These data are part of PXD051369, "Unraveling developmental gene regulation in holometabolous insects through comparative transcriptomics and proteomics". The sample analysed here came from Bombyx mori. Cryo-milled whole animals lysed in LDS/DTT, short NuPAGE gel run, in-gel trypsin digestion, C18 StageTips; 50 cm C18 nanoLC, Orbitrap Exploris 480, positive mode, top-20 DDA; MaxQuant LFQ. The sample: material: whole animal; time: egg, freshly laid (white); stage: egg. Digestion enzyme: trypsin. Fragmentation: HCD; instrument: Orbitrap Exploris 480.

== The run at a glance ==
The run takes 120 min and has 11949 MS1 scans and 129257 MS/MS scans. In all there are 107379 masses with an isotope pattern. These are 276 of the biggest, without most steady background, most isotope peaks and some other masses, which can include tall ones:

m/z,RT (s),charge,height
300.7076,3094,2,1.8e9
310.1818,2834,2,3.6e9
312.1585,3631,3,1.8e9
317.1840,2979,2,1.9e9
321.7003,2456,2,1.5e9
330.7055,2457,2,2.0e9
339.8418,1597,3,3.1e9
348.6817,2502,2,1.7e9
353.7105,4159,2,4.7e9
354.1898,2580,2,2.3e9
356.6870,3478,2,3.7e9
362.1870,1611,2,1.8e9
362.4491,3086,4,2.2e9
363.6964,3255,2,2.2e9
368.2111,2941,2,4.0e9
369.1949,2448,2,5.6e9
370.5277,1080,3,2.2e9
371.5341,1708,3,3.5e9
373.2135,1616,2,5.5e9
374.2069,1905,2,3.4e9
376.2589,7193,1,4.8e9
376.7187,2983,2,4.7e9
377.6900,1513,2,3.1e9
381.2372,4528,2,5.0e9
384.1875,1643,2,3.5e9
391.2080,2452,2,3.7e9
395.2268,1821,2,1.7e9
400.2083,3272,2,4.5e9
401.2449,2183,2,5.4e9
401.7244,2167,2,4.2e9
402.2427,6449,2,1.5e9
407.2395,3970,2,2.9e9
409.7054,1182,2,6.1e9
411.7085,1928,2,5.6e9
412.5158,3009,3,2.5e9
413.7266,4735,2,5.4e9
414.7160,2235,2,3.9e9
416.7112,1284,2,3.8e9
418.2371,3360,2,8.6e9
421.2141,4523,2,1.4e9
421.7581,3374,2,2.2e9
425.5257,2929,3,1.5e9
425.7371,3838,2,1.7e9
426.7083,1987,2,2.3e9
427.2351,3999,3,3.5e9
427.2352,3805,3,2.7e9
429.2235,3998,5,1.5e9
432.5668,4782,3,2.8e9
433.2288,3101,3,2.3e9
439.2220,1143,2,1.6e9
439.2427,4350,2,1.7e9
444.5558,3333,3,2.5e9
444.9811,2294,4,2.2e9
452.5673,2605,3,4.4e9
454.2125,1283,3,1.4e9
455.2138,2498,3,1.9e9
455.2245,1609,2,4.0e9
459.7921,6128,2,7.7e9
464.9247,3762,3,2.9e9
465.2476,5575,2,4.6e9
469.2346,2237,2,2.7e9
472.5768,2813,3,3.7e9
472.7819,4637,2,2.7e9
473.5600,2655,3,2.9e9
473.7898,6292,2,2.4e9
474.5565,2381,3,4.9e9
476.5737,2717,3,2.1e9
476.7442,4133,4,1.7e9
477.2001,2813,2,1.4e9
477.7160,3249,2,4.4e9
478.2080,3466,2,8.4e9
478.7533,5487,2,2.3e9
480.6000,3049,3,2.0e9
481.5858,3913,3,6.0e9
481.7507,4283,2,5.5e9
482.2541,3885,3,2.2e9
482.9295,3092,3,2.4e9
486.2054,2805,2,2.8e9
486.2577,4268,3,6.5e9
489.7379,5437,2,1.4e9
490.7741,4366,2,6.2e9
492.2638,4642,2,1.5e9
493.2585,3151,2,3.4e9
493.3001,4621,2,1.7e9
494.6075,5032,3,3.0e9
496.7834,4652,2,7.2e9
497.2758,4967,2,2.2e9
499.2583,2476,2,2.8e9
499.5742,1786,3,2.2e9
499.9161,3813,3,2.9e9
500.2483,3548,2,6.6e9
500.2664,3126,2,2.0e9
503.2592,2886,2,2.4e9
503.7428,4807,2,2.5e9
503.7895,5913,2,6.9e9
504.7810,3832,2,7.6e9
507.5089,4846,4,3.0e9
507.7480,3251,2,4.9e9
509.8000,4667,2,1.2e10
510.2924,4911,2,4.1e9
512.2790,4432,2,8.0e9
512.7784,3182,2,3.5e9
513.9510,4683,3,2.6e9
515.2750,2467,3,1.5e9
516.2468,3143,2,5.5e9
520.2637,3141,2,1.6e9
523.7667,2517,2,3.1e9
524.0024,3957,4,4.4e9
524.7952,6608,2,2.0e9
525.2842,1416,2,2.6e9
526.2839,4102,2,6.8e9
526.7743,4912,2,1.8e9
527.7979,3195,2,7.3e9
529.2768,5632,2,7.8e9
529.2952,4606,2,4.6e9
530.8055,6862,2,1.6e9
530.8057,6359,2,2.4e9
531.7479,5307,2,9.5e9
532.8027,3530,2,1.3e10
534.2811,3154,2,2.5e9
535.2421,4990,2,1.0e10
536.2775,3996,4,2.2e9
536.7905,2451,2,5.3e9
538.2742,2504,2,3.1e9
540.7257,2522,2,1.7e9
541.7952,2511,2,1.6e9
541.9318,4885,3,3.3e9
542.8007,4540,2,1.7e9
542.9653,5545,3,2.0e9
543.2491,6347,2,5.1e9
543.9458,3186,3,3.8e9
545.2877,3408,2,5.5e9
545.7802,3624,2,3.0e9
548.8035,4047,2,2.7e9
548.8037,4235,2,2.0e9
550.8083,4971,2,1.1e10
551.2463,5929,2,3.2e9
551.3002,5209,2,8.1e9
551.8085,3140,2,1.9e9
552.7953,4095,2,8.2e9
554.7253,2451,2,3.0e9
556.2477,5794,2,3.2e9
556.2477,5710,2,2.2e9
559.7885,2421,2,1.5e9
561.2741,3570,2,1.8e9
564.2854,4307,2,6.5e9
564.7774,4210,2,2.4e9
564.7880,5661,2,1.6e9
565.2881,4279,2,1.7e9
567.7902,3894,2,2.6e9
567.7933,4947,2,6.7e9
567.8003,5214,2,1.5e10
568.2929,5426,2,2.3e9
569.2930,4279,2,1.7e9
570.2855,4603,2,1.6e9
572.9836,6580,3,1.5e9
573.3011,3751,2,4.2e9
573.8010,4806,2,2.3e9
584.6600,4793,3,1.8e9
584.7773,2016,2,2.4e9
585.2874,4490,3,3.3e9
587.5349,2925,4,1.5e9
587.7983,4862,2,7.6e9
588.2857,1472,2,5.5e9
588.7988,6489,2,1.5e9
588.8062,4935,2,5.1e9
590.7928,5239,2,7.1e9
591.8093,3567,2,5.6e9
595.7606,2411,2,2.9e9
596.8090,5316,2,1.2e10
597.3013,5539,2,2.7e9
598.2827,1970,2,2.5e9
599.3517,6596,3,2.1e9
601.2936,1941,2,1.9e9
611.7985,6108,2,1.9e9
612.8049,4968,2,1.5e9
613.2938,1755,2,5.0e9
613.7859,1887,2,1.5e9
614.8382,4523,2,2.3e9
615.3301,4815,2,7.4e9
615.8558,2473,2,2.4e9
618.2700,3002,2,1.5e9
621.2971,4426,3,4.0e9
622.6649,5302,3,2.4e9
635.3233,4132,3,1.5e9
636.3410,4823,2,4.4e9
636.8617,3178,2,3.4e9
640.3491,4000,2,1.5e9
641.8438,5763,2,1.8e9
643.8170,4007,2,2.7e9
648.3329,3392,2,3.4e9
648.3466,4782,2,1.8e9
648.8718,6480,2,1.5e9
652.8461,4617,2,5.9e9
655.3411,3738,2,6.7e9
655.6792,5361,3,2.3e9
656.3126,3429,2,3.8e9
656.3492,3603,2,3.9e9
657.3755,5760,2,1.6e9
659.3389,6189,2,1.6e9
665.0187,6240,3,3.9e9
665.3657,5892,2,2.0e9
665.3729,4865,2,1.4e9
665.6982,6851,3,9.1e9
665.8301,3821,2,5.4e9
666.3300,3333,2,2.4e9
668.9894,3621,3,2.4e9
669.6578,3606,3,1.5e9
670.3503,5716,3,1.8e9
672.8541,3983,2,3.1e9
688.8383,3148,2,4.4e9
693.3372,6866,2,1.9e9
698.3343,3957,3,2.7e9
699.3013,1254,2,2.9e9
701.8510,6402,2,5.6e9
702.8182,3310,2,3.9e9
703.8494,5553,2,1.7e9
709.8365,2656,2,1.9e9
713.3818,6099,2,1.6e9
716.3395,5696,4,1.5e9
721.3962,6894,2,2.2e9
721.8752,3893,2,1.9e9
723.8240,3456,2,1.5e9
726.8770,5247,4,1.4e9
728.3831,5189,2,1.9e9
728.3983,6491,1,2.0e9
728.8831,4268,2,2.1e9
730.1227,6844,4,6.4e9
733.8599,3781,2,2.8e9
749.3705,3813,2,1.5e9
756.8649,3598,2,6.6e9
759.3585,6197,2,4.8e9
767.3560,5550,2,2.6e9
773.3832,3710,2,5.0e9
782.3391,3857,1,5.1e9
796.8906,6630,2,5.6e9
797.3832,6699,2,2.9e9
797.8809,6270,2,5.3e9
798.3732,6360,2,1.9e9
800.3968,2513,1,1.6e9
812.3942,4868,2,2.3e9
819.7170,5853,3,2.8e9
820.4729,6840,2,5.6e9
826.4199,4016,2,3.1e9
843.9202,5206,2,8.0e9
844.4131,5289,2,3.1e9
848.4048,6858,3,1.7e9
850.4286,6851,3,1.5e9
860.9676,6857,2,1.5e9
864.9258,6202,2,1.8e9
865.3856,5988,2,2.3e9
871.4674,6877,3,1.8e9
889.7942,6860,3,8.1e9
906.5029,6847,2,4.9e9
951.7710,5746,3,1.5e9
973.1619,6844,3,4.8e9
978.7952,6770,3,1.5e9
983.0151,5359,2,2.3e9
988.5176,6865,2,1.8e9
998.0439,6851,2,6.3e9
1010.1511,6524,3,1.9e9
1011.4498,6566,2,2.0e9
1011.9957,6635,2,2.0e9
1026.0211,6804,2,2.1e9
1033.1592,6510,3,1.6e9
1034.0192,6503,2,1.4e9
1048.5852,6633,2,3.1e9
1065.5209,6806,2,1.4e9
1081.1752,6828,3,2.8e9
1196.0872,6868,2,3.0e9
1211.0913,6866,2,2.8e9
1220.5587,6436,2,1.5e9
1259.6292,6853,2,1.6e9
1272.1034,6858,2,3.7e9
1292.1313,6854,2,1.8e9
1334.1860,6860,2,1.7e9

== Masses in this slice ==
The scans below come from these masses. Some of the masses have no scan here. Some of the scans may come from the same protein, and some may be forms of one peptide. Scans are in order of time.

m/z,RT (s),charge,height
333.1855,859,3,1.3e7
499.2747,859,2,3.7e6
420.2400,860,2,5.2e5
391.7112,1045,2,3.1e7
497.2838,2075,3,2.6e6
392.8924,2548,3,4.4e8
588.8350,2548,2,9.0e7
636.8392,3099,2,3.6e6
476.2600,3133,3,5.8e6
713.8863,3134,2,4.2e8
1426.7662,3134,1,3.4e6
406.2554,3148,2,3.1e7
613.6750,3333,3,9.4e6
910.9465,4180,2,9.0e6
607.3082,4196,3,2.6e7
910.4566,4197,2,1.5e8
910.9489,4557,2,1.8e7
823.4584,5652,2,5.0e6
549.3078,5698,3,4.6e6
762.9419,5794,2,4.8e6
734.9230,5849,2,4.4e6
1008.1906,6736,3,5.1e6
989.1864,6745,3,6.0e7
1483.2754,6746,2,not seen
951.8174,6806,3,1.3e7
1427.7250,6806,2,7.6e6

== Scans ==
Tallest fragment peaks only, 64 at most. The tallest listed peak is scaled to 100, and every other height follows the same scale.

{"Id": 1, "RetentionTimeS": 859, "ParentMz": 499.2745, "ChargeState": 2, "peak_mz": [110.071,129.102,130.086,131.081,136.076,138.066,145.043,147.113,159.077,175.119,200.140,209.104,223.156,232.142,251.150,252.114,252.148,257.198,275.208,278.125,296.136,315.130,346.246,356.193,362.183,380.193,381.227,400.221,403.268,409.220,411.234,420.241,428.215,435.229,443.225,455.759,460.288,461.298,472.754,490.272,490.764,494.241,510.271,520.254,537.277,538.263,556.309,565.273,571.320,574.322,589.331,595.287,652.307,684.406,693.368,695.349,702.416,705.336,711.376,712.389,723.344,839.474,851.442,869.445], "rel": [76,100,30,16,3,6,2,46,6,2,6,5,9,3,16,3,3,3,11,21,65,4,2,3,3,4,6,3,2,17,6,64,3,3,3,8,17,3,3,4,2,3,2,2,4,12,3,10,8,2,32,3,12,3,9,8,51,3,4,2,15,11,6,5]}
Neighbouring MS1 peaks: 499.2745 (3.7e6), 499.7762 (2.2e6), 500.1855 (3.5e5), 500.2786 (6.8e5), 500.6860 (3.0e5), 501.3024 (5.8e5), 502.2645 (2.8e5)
Ranked matches: {"SAHLEGGAKK": 0.99}
From: Glyceraldehyde-3-phosphate dehydrogenase (BmGAPDH, Q1EPM0)
Interpreted peaks:
147.11	y1
275.21	y2
346.25	y3
403.27	y4
460.29	y5
589.33	y6
702.42	y7
839.47	y8
420.24	y8++
455.76	y9++
159.08	b2
296.14	b3
409.22	b4
538.26	b5
595.29	b6
652.31	b7
723.34	b8
851.44	b9
129.10	y1-H2O
130.09	y1-NH3
257.20	y2-H2O
571.32	y6-H2O
684.41	y7-H2O
411.23	y8-H2O++
278.13	b3-H2O
520.25	b5-H2O
705.34	b8-H2O
131.08	a2
381.23	a4
510.27	a5
695.35	a8
490.27	prec-H2O++
490.76	prec-NH3++
200.14	int AK
209.10	int AH
223.16	int HL-CO
251.15	int HL
315.13	int EGGA
362.18	int HLE-H2O
380.19	int HLE
110.07	imm. H

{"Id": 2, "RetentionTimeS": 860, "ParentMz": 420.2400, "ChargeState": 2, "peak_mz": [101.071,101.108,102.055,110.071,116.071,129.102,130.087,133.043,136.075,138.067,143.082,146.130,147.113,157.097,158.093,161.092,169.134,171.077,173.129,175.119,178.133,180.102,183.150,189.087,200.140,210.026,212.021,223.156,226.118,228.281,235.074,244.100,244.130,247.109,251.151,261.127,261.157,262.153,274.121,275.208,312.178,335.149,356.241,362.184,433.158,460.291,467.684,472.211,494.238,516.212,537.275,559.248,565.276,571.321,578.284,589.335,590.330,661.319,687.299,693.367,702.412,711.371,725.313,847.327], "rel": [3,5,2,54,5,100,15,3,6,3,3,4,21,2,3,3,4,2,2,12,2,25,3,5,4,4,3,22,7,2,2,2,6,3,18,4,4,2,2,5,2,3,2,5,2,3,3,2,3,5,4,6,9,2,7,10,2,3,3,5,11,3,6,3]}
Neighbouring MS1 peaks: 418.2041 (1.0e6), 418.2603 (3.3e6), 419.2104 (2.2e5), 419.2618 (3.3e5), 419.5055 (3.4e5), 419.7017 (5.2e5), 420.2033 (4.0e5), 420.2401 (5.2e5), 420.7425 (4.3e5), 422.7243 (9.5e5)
Relative to scan 1, this peptide measures about 158.07 Da lighter. The peaks in common include scan 1's y1, y2, y5, y6 and y7. Shifted by that mass: that scan's b4 to 251.15 (b2 here), b7 to 494.24 (b5 here), b8 to 565.28 (b6 here), b9 to 693.37 (b7 here).
Ranked matches: {"HLEGGAKK": 0.99}
From: Glyceraldehyde-3-phosphate dehydrogenase (BmGAPDH, Q1EPM0)
Interpreted peaks:
147.11	y1
275.21	y2
460.29	y5
589.34	y6
702.41	y7
251.15	b2
494.24	b5
565.28	b6
693.37	b7
129.10	y1-H2O
130.09	y1-NH3
571.32	y6-H2O
362.18	b3-H2O
223.16	a2
537.28	a6
101.11	imm. K
102.06	imm. E
110.07	imm. H

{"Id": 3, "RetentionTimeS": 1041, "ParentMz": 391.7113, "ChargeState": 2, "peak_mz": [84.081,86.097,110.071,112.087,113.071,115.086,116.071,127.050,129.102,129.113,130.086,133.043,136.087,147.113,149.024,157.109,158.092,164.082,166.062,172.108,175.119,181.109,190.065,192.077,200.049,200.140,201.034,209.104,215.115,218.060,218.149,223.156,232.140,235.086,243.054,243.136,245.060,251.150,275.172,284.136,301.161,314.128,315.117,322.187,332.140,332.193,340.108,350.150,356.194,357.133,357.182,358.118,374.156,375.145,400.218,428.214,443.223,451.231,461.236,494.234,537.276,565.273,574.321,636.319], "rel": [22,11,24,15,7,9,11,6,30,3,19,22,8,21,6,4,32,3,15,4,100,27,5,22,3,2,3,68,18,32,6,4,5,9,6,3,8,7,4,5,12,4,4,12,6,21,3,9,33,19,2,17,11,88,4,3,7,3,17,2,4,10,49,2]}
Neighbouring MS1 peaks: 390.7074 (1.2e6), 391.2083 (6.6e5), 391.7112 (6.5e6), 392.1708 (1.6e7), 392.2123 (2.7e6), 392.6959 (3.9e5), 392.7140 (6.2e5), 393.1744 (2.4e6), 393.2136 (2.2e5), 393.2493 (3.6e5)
Ranked matches: {"AHLEGGAK": 0.99}
From: Glyceraldehyde-3-phosphate dehydrogenase (BmGAPDH, Q1EPM0)
Interpreted peaks:
147.11	y1
218.15	y2
275.17	y3
332.19	y4
461.24	y5
574.32	y6
356.19	y7++
209.10	b2
322.19	b3
451.23	b4
565.27	b6
129.10	y1-H2O
130.09	y1-NH3
200.14	y2-H2O
443.22	y5-H2O
181.11	a2
537.28	a6
84.08	imm. K-NH3
86.10	imm. L/I
110.07	imm. H

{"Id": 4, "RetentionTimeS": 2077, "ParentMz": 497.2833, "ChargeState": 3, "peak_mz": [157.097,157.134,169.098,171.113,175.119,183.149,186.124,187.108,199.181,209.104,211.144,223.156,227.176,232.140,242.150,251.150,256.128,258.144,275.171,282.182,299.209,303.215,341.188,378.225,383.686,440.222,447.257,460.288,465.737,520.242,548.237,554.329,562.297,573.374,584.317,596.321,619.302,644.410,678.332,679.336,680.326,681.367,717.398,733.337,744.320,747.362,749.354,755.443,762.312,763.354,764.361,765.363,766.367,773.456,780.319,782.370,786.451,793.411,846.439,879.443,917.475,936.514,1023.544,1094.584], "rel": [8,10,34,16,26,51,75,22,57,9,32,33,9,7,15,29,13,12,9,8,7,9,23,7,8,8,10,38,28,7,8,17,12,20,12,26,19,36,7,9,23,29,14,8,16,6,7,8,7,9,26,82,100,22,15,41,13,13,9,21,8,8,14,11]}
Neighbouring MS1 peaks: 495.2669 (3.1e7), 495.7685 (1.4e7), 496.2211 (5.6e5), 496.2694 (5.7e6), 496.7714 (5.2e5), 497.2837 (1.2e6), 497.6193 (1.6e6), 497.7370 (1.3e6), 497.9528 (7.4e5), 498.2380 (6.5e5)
Ranked matches: {"LGKPASYEAIK[+57.0215]QK": 0.90}
From: Glyceraldehyde-3-phosphate dehydrogenase (BmGAPDH, Q1EPM0)
Interpreted peaks:
275.17	y2
460.29	y3
573.37	y4
644.41	y5
773.46	y6
936.51	y7
1023.54	y8
1094.58	y9
596.32	y10++
171.11	b2
299.21	b3
554.33	b6
717.40	b7
846.44	b8
917.48	b9
258.14	y2-NH3
755.44	y6-H2O
378.23	y6-H2O++
282.18	b3-NH3
256.13	int PAS
548.24	int PASYE

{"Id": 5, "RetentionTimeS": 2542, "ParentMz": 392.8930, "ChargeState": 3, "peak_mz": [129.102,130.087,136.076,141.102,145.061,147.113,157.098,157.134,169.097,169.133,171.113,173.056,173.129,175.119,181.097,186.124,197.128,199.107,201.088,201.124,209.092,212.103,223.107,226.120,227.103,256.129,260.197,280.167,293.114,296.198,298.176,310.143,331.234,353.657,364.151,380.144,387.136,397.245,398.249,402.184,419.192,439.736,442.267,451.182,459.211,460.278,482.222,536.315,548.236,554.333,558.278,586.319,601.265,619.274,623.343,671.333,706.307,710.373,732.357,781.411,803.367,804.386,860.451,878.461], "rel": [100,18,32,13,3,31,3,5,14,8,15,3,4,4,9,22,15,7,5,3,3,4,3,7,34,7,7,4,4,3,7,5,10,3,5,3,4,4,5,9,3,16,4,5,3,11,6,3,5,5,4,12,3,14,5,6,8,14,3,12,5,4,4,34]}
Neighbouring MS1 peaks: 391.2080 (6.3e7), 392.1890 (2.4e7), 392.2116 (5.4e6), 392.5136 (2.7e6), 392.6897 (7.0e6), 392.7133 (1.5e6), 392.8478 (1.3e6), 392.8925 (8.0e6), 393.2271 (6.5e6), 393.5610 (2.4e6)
Relative to scan 4, this peptide measures about 313.17 Da lighter. Recurring here: scan 4's b2 and b6. Moved by the same mass: scan 4's y3 to 147.11 (y1 here), y4 to 260.20 (y2 here), y5 to 331.23 (y3 here), y6 to 460.28 (y4 here), y7 to 623.34 (y5 here).
Ranked matches: {"LGKPASYEAIK": 0.99}
From: Glyceraldehyde-3-phosphate dehydrogenase (BmGAPDH, Q1EPM0)
Interpreted peaks:
147.11	y1
260.20	y2
331.23	y3
460.28	y4
623.34	y5
710.37	y6
781.41	y7
878.46	y8
439.74	y8++
171.11	b2
554.33	b6
129.10	y1-H2O
130.09	y1-NH3
442.27	y4-H2O
860.45	y8-H2O
141.10	b3-H2O++
536.32	b6-H2O
256.13	int PAS
364.15	int YEA
380.14	int SYE
419.19	int PASY
451.18	int ASYE
548.24	int PASYE
619.27	int PASYEA
136.08	imm. Y

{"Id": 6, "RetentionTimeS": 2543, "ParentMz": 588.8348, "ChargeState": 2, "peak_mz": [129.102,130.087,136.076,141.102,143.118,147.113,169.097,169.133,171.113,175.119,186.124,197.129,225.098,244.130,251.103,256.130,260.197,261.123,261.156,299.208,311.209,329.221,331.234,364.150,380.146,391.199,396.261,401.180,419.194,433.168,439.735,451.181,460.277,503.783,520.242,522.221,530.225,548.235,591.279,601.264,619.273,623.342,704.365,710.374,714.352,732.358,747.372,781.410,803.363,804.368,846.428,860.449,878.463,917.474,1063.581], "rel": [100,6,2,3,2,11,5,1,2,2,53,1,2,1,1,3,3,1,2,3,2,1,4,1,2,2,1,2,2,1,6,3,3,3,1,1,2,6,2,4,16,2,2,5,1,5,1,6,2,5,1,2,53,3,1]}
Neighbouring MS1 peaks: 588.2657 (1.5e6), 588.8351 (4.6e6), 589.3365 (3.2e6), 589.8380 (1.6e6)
The same neutral mass as scan 5, in a different charge state and at about the same time. The peaks in common include that scan's y2, y3, y4, y5, y6, y7, y8 and y8++.
Ranked matches: {"LGKPASYEAIK": 0.99}
From: Glyceraldehyde-3-phosphate dehydrogenase (BmGAPDH, Q1EPM0)
Interpreted peaks:
147.11	y1
260.20	y2
331.23	y3
460.28	y4
623.34	y5
710.37	y6
781.41	y7
878.46	y8
439.74	y8++
503.78	y9++
1063.58	y10
171.11	b2
299.21	b3
396.26	b4
917.47	b9
129.10	y1-H2O
130.09	y1-NH3
860.45	y8-H2O
143.12	a2
256.13	int PAS
364.15	int YEA
380.15	int SYE
419.19	int PASY
451.18	int ASYE
548.24	int PASYE
619.27	int PASYEA
136.08	imm. Y

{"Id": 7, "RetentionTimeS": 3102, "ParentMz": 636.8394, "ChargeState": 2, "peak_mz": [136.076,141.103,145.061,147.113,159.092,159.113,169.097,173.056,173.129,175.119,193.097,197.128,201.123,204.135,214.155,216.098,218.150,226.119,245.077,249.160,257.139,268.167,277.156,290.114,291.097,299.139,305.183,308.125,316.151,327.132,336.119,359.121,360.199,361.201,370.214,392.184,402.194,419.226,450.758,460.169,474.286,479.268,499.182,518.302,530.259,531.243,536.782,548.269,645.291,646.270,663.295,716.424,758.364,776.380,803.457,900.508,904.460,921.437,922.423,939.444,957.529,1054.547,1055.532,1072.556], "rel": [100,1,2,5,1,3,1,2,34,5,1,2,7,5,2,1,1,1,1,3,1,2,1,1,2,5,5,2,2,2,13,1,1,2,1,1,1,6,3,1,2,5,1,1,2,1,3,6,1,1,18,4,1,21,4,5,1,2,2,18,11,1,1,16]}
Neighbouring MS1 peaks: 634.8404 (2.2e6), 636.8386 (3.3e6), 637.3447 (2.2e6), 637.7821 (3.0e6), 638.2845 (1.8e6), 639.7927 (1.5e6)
Ranked matches: {"TVDGPSGK[+57.0215]LWR": 0.75}
From: Glyceraldehyde-3-phosphate dehydrogenase (BmGAPDH, Q1EPM0), if the peptide is right
Interpreted peaks:
175.12	y1
361.20	y2
474.29	y3
716.42	y5
803.46	y6
900.51	y7
450.76	y7++
957.53	y8
479.27	y8++
1072.56	y9
536.78	y9++
201.12	b2
316.15	b3
1054.55	y9-H2O
1055.53	y9-NH3
173.13	a2
159.09	imm. W

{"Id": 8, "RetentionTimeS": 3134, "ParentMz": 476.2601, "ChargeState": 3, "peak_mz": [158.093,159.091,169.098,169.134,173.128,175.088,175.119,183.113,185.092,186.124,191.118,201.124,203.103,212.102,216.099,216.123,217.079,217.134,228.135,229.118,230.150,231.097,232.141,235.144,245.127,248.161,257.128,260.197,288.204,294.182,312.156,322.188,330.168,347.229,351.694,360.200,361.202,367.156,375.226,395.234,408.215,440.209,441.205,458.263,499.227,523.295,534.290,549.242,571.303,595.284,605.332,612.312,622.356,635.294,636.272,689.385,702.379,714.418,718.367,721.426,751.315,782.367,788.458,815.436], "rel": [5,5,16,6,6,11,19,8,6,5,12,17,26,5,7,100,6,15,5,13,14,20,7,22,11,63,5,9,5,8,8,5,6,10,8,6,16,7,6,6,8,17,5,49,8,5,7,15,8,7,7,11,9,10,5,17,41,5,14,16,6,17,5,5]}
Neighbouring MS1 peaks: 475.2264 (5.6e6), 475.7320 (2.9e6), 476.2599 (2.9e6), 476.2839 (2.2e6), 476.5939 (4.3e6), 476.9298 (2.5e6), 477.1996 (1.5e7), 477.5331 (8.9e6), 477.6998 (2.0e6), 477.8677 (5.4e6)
Ranked matches: {"GAQQNIIPASTGAAK": 0.90}
From: Glyceraldehyde-3-phosphate dehydrogenase (BmGAPDH, Q1EPM0)
Interpreted peaks:
534.29	y6
605.33	y7
702.38	y8
351.69	y8++
257.13	b3
499.23	b5
612.31	b6
201.12	y2-NH3
595.28	b6-NH3

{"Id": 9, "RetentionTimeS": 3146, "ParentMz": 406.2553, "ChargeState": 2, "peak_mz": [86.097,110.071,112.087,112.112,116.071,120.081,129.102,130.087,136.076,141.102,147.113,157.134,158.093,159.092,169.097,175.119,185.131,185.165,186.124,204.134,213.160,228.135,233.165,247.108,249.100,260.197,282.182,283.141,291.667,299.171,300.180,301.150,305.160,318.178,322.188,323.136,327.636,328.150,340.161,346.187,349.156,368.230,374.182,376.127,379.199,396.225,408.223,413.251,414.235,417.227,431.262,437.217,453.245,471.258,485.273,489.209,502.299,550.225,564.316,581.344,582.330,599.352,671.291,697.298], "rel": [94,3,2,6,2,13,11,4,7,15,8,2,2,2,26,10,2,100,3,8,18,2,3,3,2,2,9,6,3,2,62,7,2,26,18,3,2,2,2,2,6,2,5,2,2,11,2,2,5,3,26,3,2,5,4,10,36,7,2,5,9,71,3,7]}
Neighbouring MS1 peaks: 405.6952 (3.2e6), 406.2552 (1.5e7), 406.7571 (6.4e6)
Ranked matches: {"VIPALNGK": 0.99}
From: Glyceraldehyde-3-phosphate dehydrogenase (BmGAPDH, Q1EPM0)
Interpreted peaks:
147.11	y1
204.13	y2
318.18	y3
431.26	y4
502.30	y5
599.35	y6
300.18	y6++
213.16	b2
129.10	y1-H2O
130.09	y1-NH3
186.12	y2-H2O
301.15	y3-NH3
413.25	y4-H2O
414.24	y4-NH3
485.27	y5-NH3
582.33	y6-NH3
291.67	y6-NH3++
185.17	a2
141.10	int PA-CO
169.10	int PA
228.14	int LN
282.18	int IPA
299.17	int ALN
396.23	int PALN
453.25	int PALNG
86.10	imm. L/I

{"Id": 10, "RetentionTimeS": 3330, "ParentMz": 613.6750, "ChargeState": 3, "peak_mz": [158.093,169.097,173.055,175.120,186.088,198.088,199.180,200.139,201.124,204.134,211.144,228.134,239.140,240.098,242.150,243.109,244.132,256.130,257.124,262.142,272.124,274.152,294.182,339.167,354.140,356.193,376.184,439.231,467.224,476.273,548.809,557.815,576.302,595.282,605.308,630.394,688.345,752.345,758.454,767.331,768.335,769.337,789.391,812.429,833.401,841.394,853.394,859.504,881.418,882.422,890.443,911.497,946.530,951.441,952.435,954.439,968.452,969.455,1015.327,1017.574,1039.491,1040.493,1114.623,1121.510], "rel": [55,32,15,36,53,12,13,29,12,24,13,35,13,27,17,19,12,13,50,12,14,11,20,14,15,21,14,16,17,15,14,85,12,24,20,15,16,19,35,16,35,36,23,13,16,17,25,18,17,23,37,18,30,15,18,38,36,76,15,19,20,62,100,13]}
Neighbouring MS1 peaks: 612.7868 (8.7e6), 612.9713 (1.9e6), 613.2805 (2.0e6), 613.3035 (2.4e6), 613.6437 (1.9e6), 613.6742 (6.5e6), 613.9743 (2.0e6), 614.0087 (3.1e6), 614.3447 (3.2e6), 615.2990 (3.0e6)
Ranked matches: {"GAQQNIIPASTGAAK[+57.0215]AVGK": 0.30, "GAQQNIIPASTGAAKAVGK[+57.0215]": 0.10}
From: Glyceraldehyde-3-phosphate dehydrogenase (BmGAPDH, Q1EPM0), if the peptide is right
Interpreted peaks for the first candidate:
204.13	y2
630.39	y6
758.45	y8
859.50	y9
946.53	y10
1017.57	y11
1114.62	y12
557.82	y12++
257.12	b3
548.81	y12-H2O++
240.10	b3-NH3
595.28	b6-NH3
228.13	int AVG
256.13	int PAS
356.19	int QNI

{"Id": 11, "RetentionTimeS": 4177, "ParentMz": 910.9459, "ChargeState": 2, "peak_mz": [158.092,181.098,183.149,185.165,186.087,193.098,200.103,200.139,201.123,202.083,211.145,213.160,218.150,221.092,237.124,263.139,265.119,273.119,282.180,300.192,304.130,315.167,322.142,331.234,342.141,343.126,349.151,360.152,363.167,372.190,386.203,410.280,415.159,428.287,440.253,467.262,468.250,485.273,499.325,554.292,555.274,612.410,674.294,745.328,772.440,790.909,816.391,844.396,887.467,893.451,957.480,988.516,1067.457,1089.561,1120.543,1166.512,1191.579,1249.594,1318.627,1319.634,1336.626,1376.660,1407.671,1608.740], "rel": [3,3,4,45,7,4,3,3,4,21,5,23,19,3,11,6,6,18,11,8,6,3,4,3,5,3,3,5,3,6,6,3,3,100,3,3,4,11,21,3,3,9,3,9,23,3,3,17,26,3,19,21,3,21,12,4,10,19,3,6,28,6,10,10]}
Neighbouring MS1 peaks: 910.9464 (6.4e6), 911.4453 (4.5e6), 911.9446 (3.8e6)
Ranked matches: {"VISNASC[+57.0215]TTN[+0.9840]C[+57.0215]LAPLAK": 0.99}
From: Glyceraldehyde-3-phosphate dehydrogenase (BmGAPDH, Q1EPM0)
Interpreted peaks:
218.15	y2
331.23	y3
428.29	y4
499.33	y5
612.41	y6
772.44	y7
887.47	y8
988.52	y9
1089.56	y10
1249.59	y11
1336.63	y12
1407.67	y13
1608.74	y15
213.16	b2
300.19	b3
485.27	b5
200.14	y2-H2O
201.12	y2-NH3
410.28	y4-H2O
1318.63	y12-H2O
282.18	b3-H2O
467.26	b5-H2O
468.25	b5-NH3
554.29	b6-H2O
555.27	b6-NH3
185.17	a2
158.09	int NA-CO
183.15	int PL-CO
186.09	int NA
202.08	int SN
211.15	int PL
273.12	int SNA
315.17	int ISN
360.15	int SNAS
386.20	int ISNA

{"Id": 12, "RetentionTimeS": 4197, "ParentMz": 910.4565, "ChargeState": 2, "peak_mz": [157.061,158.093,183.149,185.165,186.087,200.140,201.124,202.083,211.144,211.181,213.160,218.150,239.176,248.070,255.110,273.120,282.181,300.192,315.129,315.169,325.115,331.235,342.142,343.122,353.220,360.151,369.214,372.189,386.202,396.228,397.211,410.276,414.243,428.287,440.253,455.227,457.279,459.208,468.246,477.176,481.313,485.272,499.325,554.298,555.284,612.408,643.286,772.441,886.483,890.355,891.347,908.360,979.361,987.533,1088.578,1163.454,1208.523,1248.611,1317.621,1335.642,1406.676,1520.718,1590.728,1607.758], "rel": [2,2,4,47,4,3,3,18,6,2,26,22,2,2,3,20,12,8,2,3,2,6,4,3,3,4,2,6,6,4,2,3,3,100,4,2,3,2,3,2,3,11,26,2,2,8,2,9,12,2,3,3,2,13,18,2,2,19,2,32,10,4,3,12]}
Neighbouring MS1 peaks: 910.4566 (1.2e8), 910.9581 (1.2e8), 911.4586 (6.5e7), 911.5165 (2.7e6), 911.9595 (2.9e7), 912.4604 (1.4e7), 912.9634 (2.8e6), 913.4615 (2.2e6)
Against scan 11, the neutral mass is about 0.98 Da lighter. Shared peaks include scan 11's b3, b5, y2, y3, y4, y5, y6 and y7. Shifted by that mass: that scan's y8 to 886.48, y9 to 987.53, y10 to 1088.58, y11 to 1248.61, y12 to 1335.64.
Ranked matches: {"VISNASC[+57.0215]TTNC[+57.0215]LAPLAK": 0.99}
From: Glyceraldehyde-3-phosphate dehydrogenase (BmGAPDH, Q1EPM0)
Interpreted peaks:
218.15	y2
331.24	y3
428.29	y4
499.33	y5
612.41	y6
772.44	y7
886.48	y8
987.53	y9
1088.58	y10
1248.61	y11
1335.64	y12
1406.68	y13
1520.72	y14
1607.76	y15
213.16	b2
300.19	b3
485.27	b5
200.14	y2-H2O
201.12	y2-NH3
410.28	y4-H2O
1317.62	y12-H2O
1590.73	y15-NH3
282.18	b3-H2O
396.23	b4-H2O
397.21	b4-NH3
468.25	b5-NH3
554.30	b6-H2O
555.28	b6-NH3
185.17	a2
457.28	a5
158.09	int NA-CO
183.15	int PL-CO
186.09	int NA
202.08	int SN
211.14	int PL
248.07	int SC[+57.0215]
255.11	int SNA-H2O
273.12	int SNA
315.17	int ISN
353.22	int APLA
360.15	int SNAS
386.20	int ISNA
477.18	int C[+57.0215]TTN

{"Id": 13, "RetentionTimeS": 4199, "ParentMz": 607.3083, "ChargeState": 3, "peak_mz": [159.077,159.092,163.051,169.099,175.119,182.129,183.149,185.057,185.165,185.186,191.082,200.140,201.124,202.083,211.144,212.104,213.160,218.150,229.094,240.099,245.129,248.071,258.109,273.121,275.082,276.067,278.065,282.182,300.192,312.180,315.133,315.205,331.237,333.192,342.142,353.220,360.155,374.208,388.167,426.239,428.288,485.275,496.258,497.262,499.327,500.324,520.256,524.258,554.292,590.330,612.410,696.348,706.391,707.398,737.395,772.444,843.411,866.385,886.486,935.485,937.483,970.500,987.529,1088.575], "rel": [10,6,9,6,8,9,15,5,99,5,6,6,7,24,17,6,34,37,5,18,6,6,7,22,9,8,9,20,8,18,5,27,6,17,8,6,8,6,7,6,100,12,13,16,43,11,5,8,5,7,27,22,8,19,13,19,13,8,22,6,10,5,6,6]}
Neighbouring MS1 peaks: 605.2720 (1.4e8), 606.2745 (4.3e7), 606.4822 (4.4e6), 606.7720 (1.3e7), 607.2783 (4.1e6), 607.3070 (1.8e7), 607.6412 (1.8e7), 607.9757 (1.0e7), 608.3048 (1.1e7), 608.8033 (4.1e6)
The same neutral mass as scan 12, at another charge and at about the same time. Shared peaks include that scan's y3, y4, y5, y6, y7, y8, y9 and y10.
Ranked matches: {"VISNASC[+57.0215]TTNC[+57.0215]LAPLAK": 0.99}
From: Glyceraldehyde-3-phosphate dehydrogenase (BmGAPDH, Q1EPM0)
Interpreted peaks:
218.15	y2
331.24	y3
428.29	y4
499.33	y5
612.41	y6
772.44	y7
886.49	y8
987.53	y9
1088.58	y10
213.16	b2
300.19	b3
485.28	b5
200.14	y2-H2O
201.12	y2-NH3
970.50	y9-NH3
282.18	b3-H2O
554.29	b6-H2O
185.17	a2
159.08	int AS
169.10	int AP
183.15	int PL-CO
202.08	int SN
211.14	int PL
248.07	int SC[+57.0215]
273.12	int SNA
275.08	int NC[+57.0215]
353.22	int APLA
360.16	int SNAS
388.17	int NC[+57.0215]L

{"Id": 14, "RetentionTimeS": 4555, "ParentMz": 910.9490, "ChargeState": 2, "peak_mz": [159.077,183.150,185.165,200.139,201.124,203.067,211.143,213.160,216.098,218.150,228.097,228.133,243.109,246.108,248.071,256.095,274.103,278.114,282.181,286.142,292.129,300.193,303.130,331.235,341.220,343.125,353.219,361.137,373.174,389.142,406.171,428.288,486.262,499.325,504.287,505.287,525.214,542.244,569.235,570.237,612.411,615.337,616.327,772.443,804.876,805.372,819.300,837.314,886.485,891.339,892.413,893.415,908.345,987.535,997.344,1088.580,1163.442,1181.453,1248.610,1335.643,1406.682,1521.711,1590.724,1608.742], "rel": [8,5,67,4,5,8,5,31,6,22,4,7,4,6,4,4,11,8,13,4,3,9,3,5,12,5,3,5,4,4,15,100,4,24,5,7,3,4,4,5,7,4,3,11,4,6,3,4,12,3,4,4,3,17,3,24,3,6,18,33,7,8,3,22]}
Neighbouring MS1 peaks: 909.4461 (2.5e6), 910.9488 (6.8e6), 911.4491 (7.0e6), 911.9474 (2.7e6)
The same precursor as scan 11, but 6 min later. A modification may sit on another residue here, which would move the fragments between the two sites. Recurring here: scan 11's b3, y2, y3, y4, y5, y6, y7 and y15.
Ranked matches: {"VISN[+0.9840]ASC[+57.0215]TTNC[+57.0215]LAPLAK": 0.99}
From: Glyceraldehyde-3-phosphate dehydrogenase (BmGAPDH, Q1EPM0)
Interpreted peaks:
218.15	y2
331.24	y3
428.29	y4
499.33	y5
612.41	y6
772.44	y7
886.49	y8
987.54	y9
1088.58	y10
1248.61	y11
1335.64	y12
1406.68	y13
1521.71	y14
1608.74	y15
804.88	y15++
213.16	b2
300.19	b3
486.26	b5
200.14	y2-H2O
201.12	y2-NH3
1590.72	y15-H2O
282.18	b3-H2O
185.17	a2
159.08	int AS
183.15	int PL-CO
203.07	int SN[+0.9840]
211.14	int PL
216.10	int TN
248.07	int SC[+57.0215]
256.10	int SN[+0.9840]A-H2O
274.10	int SN[+0.9840]A
353.22	int APLA
361.14	int SN[+0.9840]AS
805.37	y15++ isotope

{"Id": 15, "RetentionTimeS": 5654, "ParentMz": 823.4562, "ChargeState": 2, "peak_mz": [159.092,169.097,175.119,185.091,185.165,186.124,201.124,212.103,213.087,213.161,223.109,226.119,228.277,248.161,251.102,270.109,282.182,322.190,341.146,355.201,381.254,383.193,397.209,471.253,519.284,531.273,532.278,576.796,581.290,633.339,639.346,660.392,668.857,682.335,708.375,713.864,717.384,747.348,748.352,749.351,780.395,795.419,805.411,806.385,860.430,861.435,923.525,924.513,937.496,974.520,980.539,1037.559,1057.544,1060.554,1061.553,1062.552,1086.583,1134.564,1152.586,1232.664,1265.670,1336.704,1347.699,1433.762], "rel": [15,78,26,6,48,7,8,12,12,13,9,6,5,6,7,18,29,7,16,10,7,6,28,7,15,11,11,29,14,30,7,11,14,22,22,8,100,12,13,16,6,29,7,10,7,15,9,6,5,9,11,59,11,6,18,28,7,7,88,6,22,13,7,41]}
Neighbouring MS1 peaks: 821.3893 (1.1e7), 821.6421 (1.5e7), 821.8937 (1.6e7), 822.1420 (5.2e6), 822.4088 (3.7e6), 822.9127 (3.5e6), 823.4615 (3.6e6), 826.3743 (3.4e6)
Ranked matches: no peptide assigned

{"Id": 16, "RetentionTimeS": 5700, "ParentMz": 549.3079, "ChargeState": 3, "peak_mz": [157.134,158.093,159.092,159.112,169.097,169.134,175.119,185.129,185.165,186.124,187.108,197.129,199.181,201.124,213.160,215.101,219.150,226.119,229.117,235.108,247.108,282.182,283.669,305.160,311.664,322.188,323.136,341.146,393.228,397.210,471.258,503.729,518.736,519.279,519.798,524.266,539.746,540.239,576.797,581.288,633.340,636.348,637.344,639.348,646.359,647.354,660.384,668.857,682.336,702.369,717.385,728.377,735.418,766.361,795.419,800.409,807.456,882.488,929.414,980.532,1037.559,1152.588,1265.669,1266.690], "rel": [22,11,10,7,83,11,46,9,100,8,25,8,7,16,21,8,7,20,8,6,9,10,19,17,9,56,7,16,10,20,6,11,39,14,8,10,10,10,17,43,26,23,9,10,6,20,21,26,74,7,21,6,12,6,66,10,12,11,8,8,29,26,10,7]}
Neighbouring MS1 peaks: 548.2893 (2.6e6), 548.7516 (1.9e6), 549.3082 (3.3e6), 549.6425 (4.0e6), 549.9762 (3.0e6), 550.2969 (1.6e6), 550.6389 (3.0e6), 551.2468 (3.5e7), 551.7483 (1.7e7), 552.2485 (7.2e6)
Against scan 9, this peptide measures about 834.41 Da heavier. Shared peaks include that scan's b2. Moved by the same mass, divided by the ion's charge: that scan's y3 to 1152.59 (y10 here), y4 to 1265.67 (y11 here), y6++ to 717.39 (y13++ here).
Ranked matches: {"VIPALNGK[+58.0055]LTGMAFR": 0.60}
From: Glyceraldehyde-3-phosphate dehydrogenase (BmGAPDH, Q1EPM0), if the peptide is right
Interpreted peaks:
175.12	y1
322.19	y2
393.23	y3
524.27	y4
581.29	y5
682.34	y6
795.42	y7
1152.59	y10
576.80	y10++
1265.67	y11
633.34	y11++
668.86	y12++
717.39	y13++
213.16	b2
158.09	y1-NH3
305.16	y2-NH3
185.17	a2
157.13	int AL-CO
169.10	int PA
185.13	int AL
282.18	int IPA
471.26	int LNGK[+58.0055]
639.35	int PALNGK[+58.0055]

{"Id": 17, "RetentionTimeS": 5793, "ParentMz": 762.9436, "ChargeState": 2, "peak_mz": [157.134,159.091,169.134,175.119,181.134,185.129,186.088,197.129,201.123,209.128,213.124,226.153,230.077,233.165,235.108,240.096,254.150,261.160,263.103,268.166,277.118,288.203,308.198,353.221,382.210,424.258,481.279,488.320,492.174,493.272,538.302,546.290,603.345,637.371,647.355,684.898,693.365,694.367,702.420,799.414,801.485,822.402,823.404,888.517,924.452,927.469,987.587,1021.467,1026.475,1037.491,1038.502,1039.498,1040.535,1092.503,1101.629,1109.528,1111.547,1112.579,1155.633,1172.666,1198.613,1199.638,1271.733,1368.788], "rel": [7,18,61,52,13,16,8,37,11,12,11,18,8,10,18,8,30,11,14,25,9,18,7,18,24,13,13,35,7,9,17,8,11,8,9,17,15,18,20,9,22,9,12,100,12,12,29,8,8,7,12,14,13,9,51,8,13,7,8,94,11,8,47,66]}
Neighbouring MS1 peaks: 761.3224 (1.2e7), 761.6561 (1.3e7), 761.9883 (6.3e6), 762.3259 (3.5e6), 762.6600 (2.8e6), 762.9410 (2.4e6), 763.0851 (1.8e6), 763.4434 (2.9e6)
Ranked matches: {"[+57.0215]-VPVANVSVVDLTVR": 0.85}
From: Glyceraldehyde-3-phosphate dehydrogenase (BmGAPDH, Q1EPM0)
Interpreted peaks:
175.12	y1
488.32	y4
603.35	y5
702.42	y6
801.49	y7
888.52	y8
987.59	y9
1101.63	y10
1172.67	y11
1271.73	y12
1368.79	y13
684.90	y13++
254.15	b2
353.22	b3
424.26	b4
538.30	b5
637.37	b6
1155.63	y11-NH3
226.15	a2
169.13	int PV-CO
186.09	int AN
197.13	int PV
201.12	int TV
268.17	int PVA
382.21	int PVAN
481.28	int PVANV

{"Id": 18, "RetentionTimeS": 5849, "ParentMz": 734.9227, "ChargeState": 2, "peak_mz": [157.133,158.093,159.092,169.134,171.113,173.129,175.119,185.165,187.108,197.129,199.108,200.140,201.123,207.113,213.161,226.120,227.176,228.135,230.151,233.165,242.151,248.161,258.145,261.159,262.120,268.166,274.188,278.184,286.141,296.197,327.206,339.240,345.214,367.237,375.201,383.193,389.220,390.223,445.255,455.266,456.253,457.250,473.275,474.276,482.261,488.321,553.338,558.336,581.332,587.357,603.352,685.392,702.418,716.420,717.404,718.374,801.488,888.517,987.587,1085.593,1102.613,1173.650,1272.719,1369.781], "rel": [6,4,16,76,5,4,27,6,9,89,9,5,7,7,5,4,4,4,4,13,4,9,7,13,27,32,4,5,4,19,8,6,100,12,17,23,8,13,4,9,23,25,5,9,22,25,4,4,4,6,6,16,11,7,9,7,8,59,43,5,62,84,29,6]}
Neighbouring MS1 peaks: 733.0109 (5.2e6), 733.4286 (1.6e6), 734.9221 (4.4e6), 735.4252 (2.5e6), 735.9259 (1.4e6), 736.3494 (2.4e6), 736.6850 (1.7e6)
Against scan 17, this peptide measures about 56.04 Da lighter. The peaks in common include that scan's y1, y4, y5, y6, y7, y8 and y9. Shifted by that mass: scan 17's b5 to 482.26, b6 to 581.33.
Ranked matches: {"VPVAN[+0.9840]VSVVDLTVR": 0.99}
From: Glyceraldehyde-3-phosphate dehydrogenase (BmGAPDH, Q1EPM0)
Interpreted peaks:
175.12	y1
274.19	y2
488.32	y4
603.35	y5
702.42	y6
801.49	y7
888.52	y8
987.59	y9
1102.61	y10
1173.65	y11
1272.72	y12
1369.78	y13
685.39	y13++
197.13	b2
296.20	b3
367.24	b4
482.26	b5
581.33	b6
158.09	y1-NH3
1085.59	y10-NH3
278.18	b3-H2O
169.13	a2
339.24	a4
553.34	a6
171.11	int VA
173.13	int TV-CO
187.11	int VS
201.12	int TV
268.17	int PVA
286.14	int VAN[+0.9840]
383.19	int PVAN[+0.9840]

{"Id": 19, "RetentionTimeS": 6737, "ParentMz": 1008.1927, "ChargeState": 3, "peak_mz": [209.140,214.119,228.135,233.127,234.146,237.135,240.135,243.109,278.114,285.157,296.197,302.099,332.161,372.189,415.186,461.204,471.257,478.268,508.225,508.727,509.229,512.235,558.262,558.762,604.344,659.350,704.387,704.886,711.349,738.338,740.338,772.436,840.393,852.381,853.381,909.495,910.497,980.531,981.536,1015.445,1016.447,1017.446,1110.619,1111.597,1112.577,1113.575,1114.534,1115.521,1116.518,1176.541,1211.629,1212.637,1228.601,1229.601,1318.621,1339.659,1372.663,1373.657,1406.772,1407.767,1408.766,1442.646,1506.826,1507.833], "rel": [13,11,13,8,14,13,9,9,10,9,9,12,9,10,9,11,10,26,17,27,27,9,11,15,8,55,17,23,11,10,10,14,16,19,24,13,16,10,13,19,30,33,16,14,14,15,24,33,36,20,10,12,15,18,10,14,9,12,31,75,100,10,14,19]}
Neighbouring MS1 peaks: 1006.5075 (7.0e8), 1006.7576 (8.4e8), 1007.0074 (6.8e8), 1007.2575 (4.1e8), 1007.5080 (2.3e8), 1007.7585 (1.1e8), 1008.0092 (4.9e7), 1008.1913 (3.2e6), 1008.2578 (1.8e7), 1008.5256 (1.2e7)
Ranked matches: {"K[+57.0215]VIISAPSADAPMFVVGVNLEAYDPSFK": 0.30, "LETNFNTLQTKLRLSNRPAYMPTEGK": 0.05}
From: Glyceraldehyde-3-phosphate dehydrogenase (BmGAPDH, Q1EPM0), if the peptide is right
Interpreted peaks for the first candidate:
478.27	y4
1339.66	y12
1110.62	b11
604.34	b12++
738.34	y6-H2O
711.35	y13-NH3++

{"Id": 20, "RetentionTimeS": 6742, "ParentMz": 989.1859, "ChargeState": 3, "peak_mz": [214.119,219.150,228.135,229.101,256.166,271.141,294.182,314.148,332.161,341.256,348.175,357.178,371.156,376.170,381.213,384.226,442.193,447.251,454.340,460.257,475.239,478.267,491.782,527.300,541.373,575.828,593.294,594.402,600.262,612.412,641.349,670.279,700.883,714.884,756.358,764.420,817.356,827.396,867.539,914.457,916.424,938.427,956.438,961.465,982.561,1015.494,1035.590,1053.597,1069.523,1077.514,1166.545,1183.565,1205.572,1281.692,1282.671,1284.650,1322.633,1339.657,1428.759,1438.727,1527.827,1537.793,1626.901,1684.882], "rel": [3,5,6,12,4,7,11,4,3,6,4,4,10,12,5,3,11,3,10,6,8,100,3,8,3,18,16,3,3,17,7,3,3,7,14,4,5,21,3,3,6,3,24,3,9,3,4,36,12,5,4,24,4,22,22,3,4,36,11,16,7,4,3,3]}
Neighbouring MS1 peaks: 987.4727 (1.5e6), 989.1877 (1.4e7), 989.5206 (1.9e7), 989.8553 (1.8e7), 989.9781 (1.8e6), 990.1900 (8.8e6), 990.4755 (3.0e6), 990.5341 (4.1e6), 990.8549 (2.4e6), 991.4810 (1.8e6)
Ranked matches: {"KVIISAPSADAPMFVVGVNLEAYDPSFK": 0.99}
From: Glyceraldehyde-3-phosphate dehydrogenase (BmGAPDH, Q1EPM0)
Interpreted peaks:
294.18	y2
381.21	y3
478.27	y4
593.29	y5
756.36	y6
827.40	y7
956.44	y8
1069.52	y9
1183.57	y10
1339.66	y12
1438.73	y13
1537.79	y14
341.26	b3
454.34	b4
541.37	b5
612.41	b6
867.54	b9
982.56	b10
491.78	b10++
1053.60	b11
527.30	b11++
575.83	b12++
1281.69	b13
641.35	b13++
1428.76	b14
714.88	b14++
1527.83	b15
764.42	b15++
1626.90	b16
460.26	y4-H2O
938.43	y8-H2O
1166.55	y10-NH3
1322.63	y12-NH3
594.40	b6-H2O
1035.59	b11-H2O
1284.65	b25-NH3++
214.12	int VN
228.14	int NL
229.10	int PM
256.17	int VVG
271.14	int GVN
332.16	int PSF
357.18	int NLE
371.16	int PSAD
376.17	int PMF
384.23	int GVNL
442.19	int PSADA
Probably co-isolated: FGIGDGNLQYYLYNWR, charge 2, m/z 989.97; its peaks: y3 475.24, y6 914.46, y7 1077.51, y8 1205.57

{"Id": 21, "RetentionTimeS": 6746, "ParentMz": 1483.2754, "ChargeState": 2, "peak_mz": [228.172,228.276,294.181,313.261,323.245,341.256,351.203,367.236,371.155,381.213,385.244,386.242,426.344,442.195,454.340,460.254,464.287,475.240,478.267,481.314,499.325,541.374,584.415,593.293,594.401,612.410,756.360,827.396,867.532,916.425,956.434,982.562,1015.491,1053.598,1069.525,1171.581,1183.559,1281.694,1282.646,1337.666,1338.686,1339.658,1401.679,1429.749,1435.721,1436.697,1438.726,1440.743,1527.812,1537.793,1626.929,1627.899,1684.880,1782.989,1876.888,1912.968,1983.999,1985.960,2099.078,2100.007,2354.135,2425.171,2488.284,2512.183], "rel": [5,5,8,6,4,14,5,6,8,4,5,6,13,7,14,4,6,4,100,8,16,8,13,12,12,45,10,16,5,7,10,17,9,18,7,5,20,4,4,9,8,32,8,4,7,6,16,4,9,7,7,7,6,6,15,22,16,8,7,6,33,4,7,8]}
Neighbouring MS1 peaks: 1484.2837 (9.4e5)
The same neutral mass as scan 20, in a different charge state and at about the same time. The peaks in common include that scan's y6, y7, y8, y9, y10, y12, y13 and y14.
Ranked matches: {"KVIISAPSADAPMFVVGVNLEAYDPSFK": 0.99}
From: Glyceraldehyde-3-phosphate dehydrogenase (BmGAPDH, Q1EPM0)
Interpreted peaks:
294.18	y2
381.21	y3
478.27	y4
593.29	y5
756.36	y6
827.40	y7
956.43	y8
1069.53	y9
1183.56	y10
1282.65	y11
1339.66	y12
1438.73	y13
1537.79	y14
1684.88	y15
1912.97	y17
1984.00	y18
2354.14	y22
2425.17	y23
228.17	b2
341.26	b3
454.34	b4
541.37	b5
612.41	b6
867.53	b9
982.56	b10
1053.60	b11
1281.69	b13
1527.81	b15
1782.99	b18
2488.28	b24
460.25	y4-H2O
323.25	b3-H2O
594.40	b6-H2O
313.26	a3
426.34	a4
584.42	a6
371.16	int PSAD
385.24	int IISA
442.20	int PSADA
475.24	int PMFV

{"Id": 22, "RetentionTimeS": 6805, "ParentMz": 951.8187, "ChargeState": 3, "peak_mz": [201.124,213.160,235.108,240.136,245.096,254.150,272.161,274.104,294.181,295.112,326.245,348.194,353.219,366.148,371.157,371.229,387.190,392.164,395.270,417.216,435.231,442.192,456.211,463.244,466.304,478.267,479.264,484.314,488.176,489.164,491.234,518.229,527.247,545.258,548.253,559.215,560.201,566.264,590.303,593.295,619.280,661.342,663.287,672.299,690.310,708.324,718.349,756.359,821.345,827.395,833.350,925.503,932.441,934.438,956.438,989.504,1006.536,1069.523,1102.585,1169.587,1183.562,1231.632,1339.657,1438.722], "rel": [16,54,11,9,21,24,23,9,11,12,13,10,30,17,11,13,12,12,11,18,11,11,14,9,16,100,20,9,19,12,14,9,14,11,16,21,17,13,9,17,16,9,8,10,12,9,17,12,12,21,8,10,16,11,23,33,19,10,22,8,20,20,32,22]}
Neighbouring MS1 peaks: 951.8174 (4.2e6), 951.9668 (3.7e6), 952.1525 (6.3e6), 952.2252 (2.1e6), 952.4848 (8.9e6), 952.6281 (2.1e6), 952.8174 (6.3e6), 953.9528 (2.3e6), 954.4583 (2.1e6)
Relative to scan 20, this peptide measures about 112.10 Da lighter. Recurring here: that scan's y5, y6, y7, y8, y9, y10, y12 and y13. Moved by the same mass: scan 20's b13 to 1169.59 (b12 here).
Ranked matches: {"VIISAPSADAPM[+15.9949]FVVGVNLEAYDPSFK": 0.99}
From: Glyceraldehyde-3-phosphate dehydrogenase (BmGAPDH, Q1EPM0)
Interpreted peaks:
294.18	y2
478.27	y4
593.30	y5
756.36	y6
827.40	y7
956.44	y8
1069.52	y9
1183.56	y10
1339.66	y12
1438.72	y13
213.16	b2
326.25	b3
484.31	b5
925.50	b10
1169.59	b12
395.27	b4-H2O
466.30	b5-H2O
254.15	int ISA-H2O
272.16	int ISA
274.10	int SAD
371.16	int PSAD
392.16	int PM[+15.9949]F
442.19	int PSADA
491.23	int PM[+15.9949]FV
590.30	int PM[+15.9949]FVV

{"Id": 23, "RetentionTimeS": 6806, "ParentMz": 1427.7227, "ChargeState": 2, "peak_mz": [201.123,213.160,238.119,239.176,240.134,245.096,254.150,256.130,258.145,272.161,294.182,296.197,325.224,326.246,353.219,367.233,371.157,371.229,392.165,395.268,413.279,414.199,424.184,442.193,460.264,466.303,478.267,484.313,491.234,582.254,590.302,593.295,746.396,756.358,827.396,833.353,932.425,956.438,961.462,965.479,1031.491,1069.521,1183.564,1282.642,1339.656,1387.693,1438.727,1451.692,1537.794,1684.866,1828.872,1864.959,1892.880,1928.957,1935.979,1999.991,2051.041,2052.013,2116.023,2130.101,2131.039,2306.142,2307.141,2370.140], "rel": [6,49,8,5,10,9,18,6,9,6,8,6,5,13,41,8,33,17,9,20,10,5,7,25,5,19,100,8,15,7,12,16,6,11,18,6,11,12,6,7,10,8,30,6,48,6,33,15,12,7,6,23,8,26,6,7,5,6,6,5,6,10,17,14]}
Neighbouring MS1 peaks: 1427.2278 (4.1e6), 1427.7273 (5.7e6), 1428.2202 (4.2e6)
Ranked matches: {"VIISAPSADAPM[+15.9949]FVVGVNLEAYDPSFK isolated at M+1": 0.95}
From: Glyceraldehyde-3-phosphate dehydrogenase (BmGAPDH, Q1EPM0)
Interpreted peaks:
294.18	y2
478.27	y4
593.30	y5
756.36	y6
827.40	y7
956.44	y8
1069.52	y9
1183.56	y10
1282.64	y11
1339.66	y12
1438.73	y13
1537.79	y14
1684.87	y15
1928.96	y17
1999.99	y18
2370.14	y22
213.16	b2
326.25	b3
413.28	b4
484.31	b5
1864.96	y17-CH4SO
1935.98	y18-CH4SO
2306.14	y22-CH4SO
395.27	b4-H2O
466.30	b5-H2O
201.12	int IS
238.12	int SAP-H2O
245.10	int PM[+15.9949]
254.15	int ISA-H2O
256.13	int SAP
272.16	int ISA
371.16	int PSAD
392.17	int PM[+15.9949]F
442.19	int PSADA
491.23	int PM[+15.9949]FV
590.30	int PM[+15.9949]FVV
2307.14	y22-CH4SO isotope

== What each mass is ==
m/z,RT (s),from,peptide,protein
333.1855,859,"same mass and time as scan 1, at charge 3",SAHLEGGAKK,BmGAPDH
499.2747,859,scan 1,SAHLEGGAKK,BmGAPDH
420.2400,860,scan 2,HLEGGAKK,BmGAPDH
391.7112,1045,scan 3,AHLEGGAK,BmGAPDH
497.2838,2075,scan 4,LGKPASYEAIK[+57.0215]QK,BmGAPDH
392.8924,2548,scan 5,LGKPASYEAIK,BmGAPDH
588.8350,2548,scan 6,LGKPASYEAIK,BmGAPDH
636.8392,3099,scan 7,TVDGPSGK[+57.0215]LWR (uncertain),"BmGAPDH, if the peptide is right"
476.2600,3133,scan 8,GAQQNIIPASTGAAK,BmGAPDH
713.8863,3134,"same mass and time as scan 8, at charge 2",GAQQNIIPASTGAAK,BmGAPDH
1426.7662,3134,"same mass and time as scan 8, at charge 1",GAQQNIIPASTGAAK,BmGAPDH
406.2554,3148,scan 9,VIPALNGK,BmGAPDH
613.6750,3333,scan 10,GAQQNIIPASTGAAK[+57.0215]AVGK (only a guess),"BmGAPDH, if the peptide is right"
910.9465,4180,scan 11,VISNASC[+57.0215]TTN[+0.9840]C[+57.0215]LAPLAK,BmGAPDH
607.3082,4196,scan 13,VISNASC[+57.0215]TTNC[+57.0215]LAPLAK,BmGAPDH
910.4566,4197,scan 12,VISNASC[+57.0215]TTNC[+57.0215]LAPLAK,BmGAPDH
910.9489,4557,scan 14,VISN[+0.9840]ASC[+57.0215]TTNC[+57.0215]LAPLAK,BmGAPDH
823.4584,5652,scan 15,unknown,-
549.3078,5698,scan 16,VIPALNGK[+58.0055]LTGMAFR (uncertain),"BmGAPDH, if the peptide is right"
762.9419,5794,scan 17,[+57.0215]-VPVANVSVVDLTVR,BmGAPDH
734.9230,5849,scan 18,VPVAN[+0.9840]VSVVDLTVR,BmGAPDH
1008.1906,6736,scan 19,K[+57.0215]VIISAPSADAPMFVVGVNLEAYDPSFK (only a guess),"BmGAPDH, if the peptide is right"
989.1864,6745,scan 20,KVIISAPSADAPMFVVGVNLEAYDPSFK,BmGAPDH
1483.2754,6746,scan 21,KVIISAPSADAPMFVVGVNLEAYDPSFK,BmGAPDH
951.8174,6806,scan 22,VIISAPSADAPM[+15.9949]FVVGVNLEAYDPSFK,BmGAPDH
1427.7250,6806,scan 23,VIISAPSADAPM[+15.9949]FVVGVNLEAYDPSFK isolated at M+1,BmGAPDH

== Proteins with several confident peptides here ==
- Scans 1, 2, 3, 4, 5, 6, 8, 9, 11, 12, 13, 14, 17, 18, 20, 21, 22 and 23: 11 peptides of Glyceraldehyde-3-phosphate dehydrogenase (BmGAPDH, Q1EPM0). These scans cover residues 106-159, 198-212, 217-224 and 232-258 of its 332 residues. Scans 7, 10, 16 and 19 may belong here too.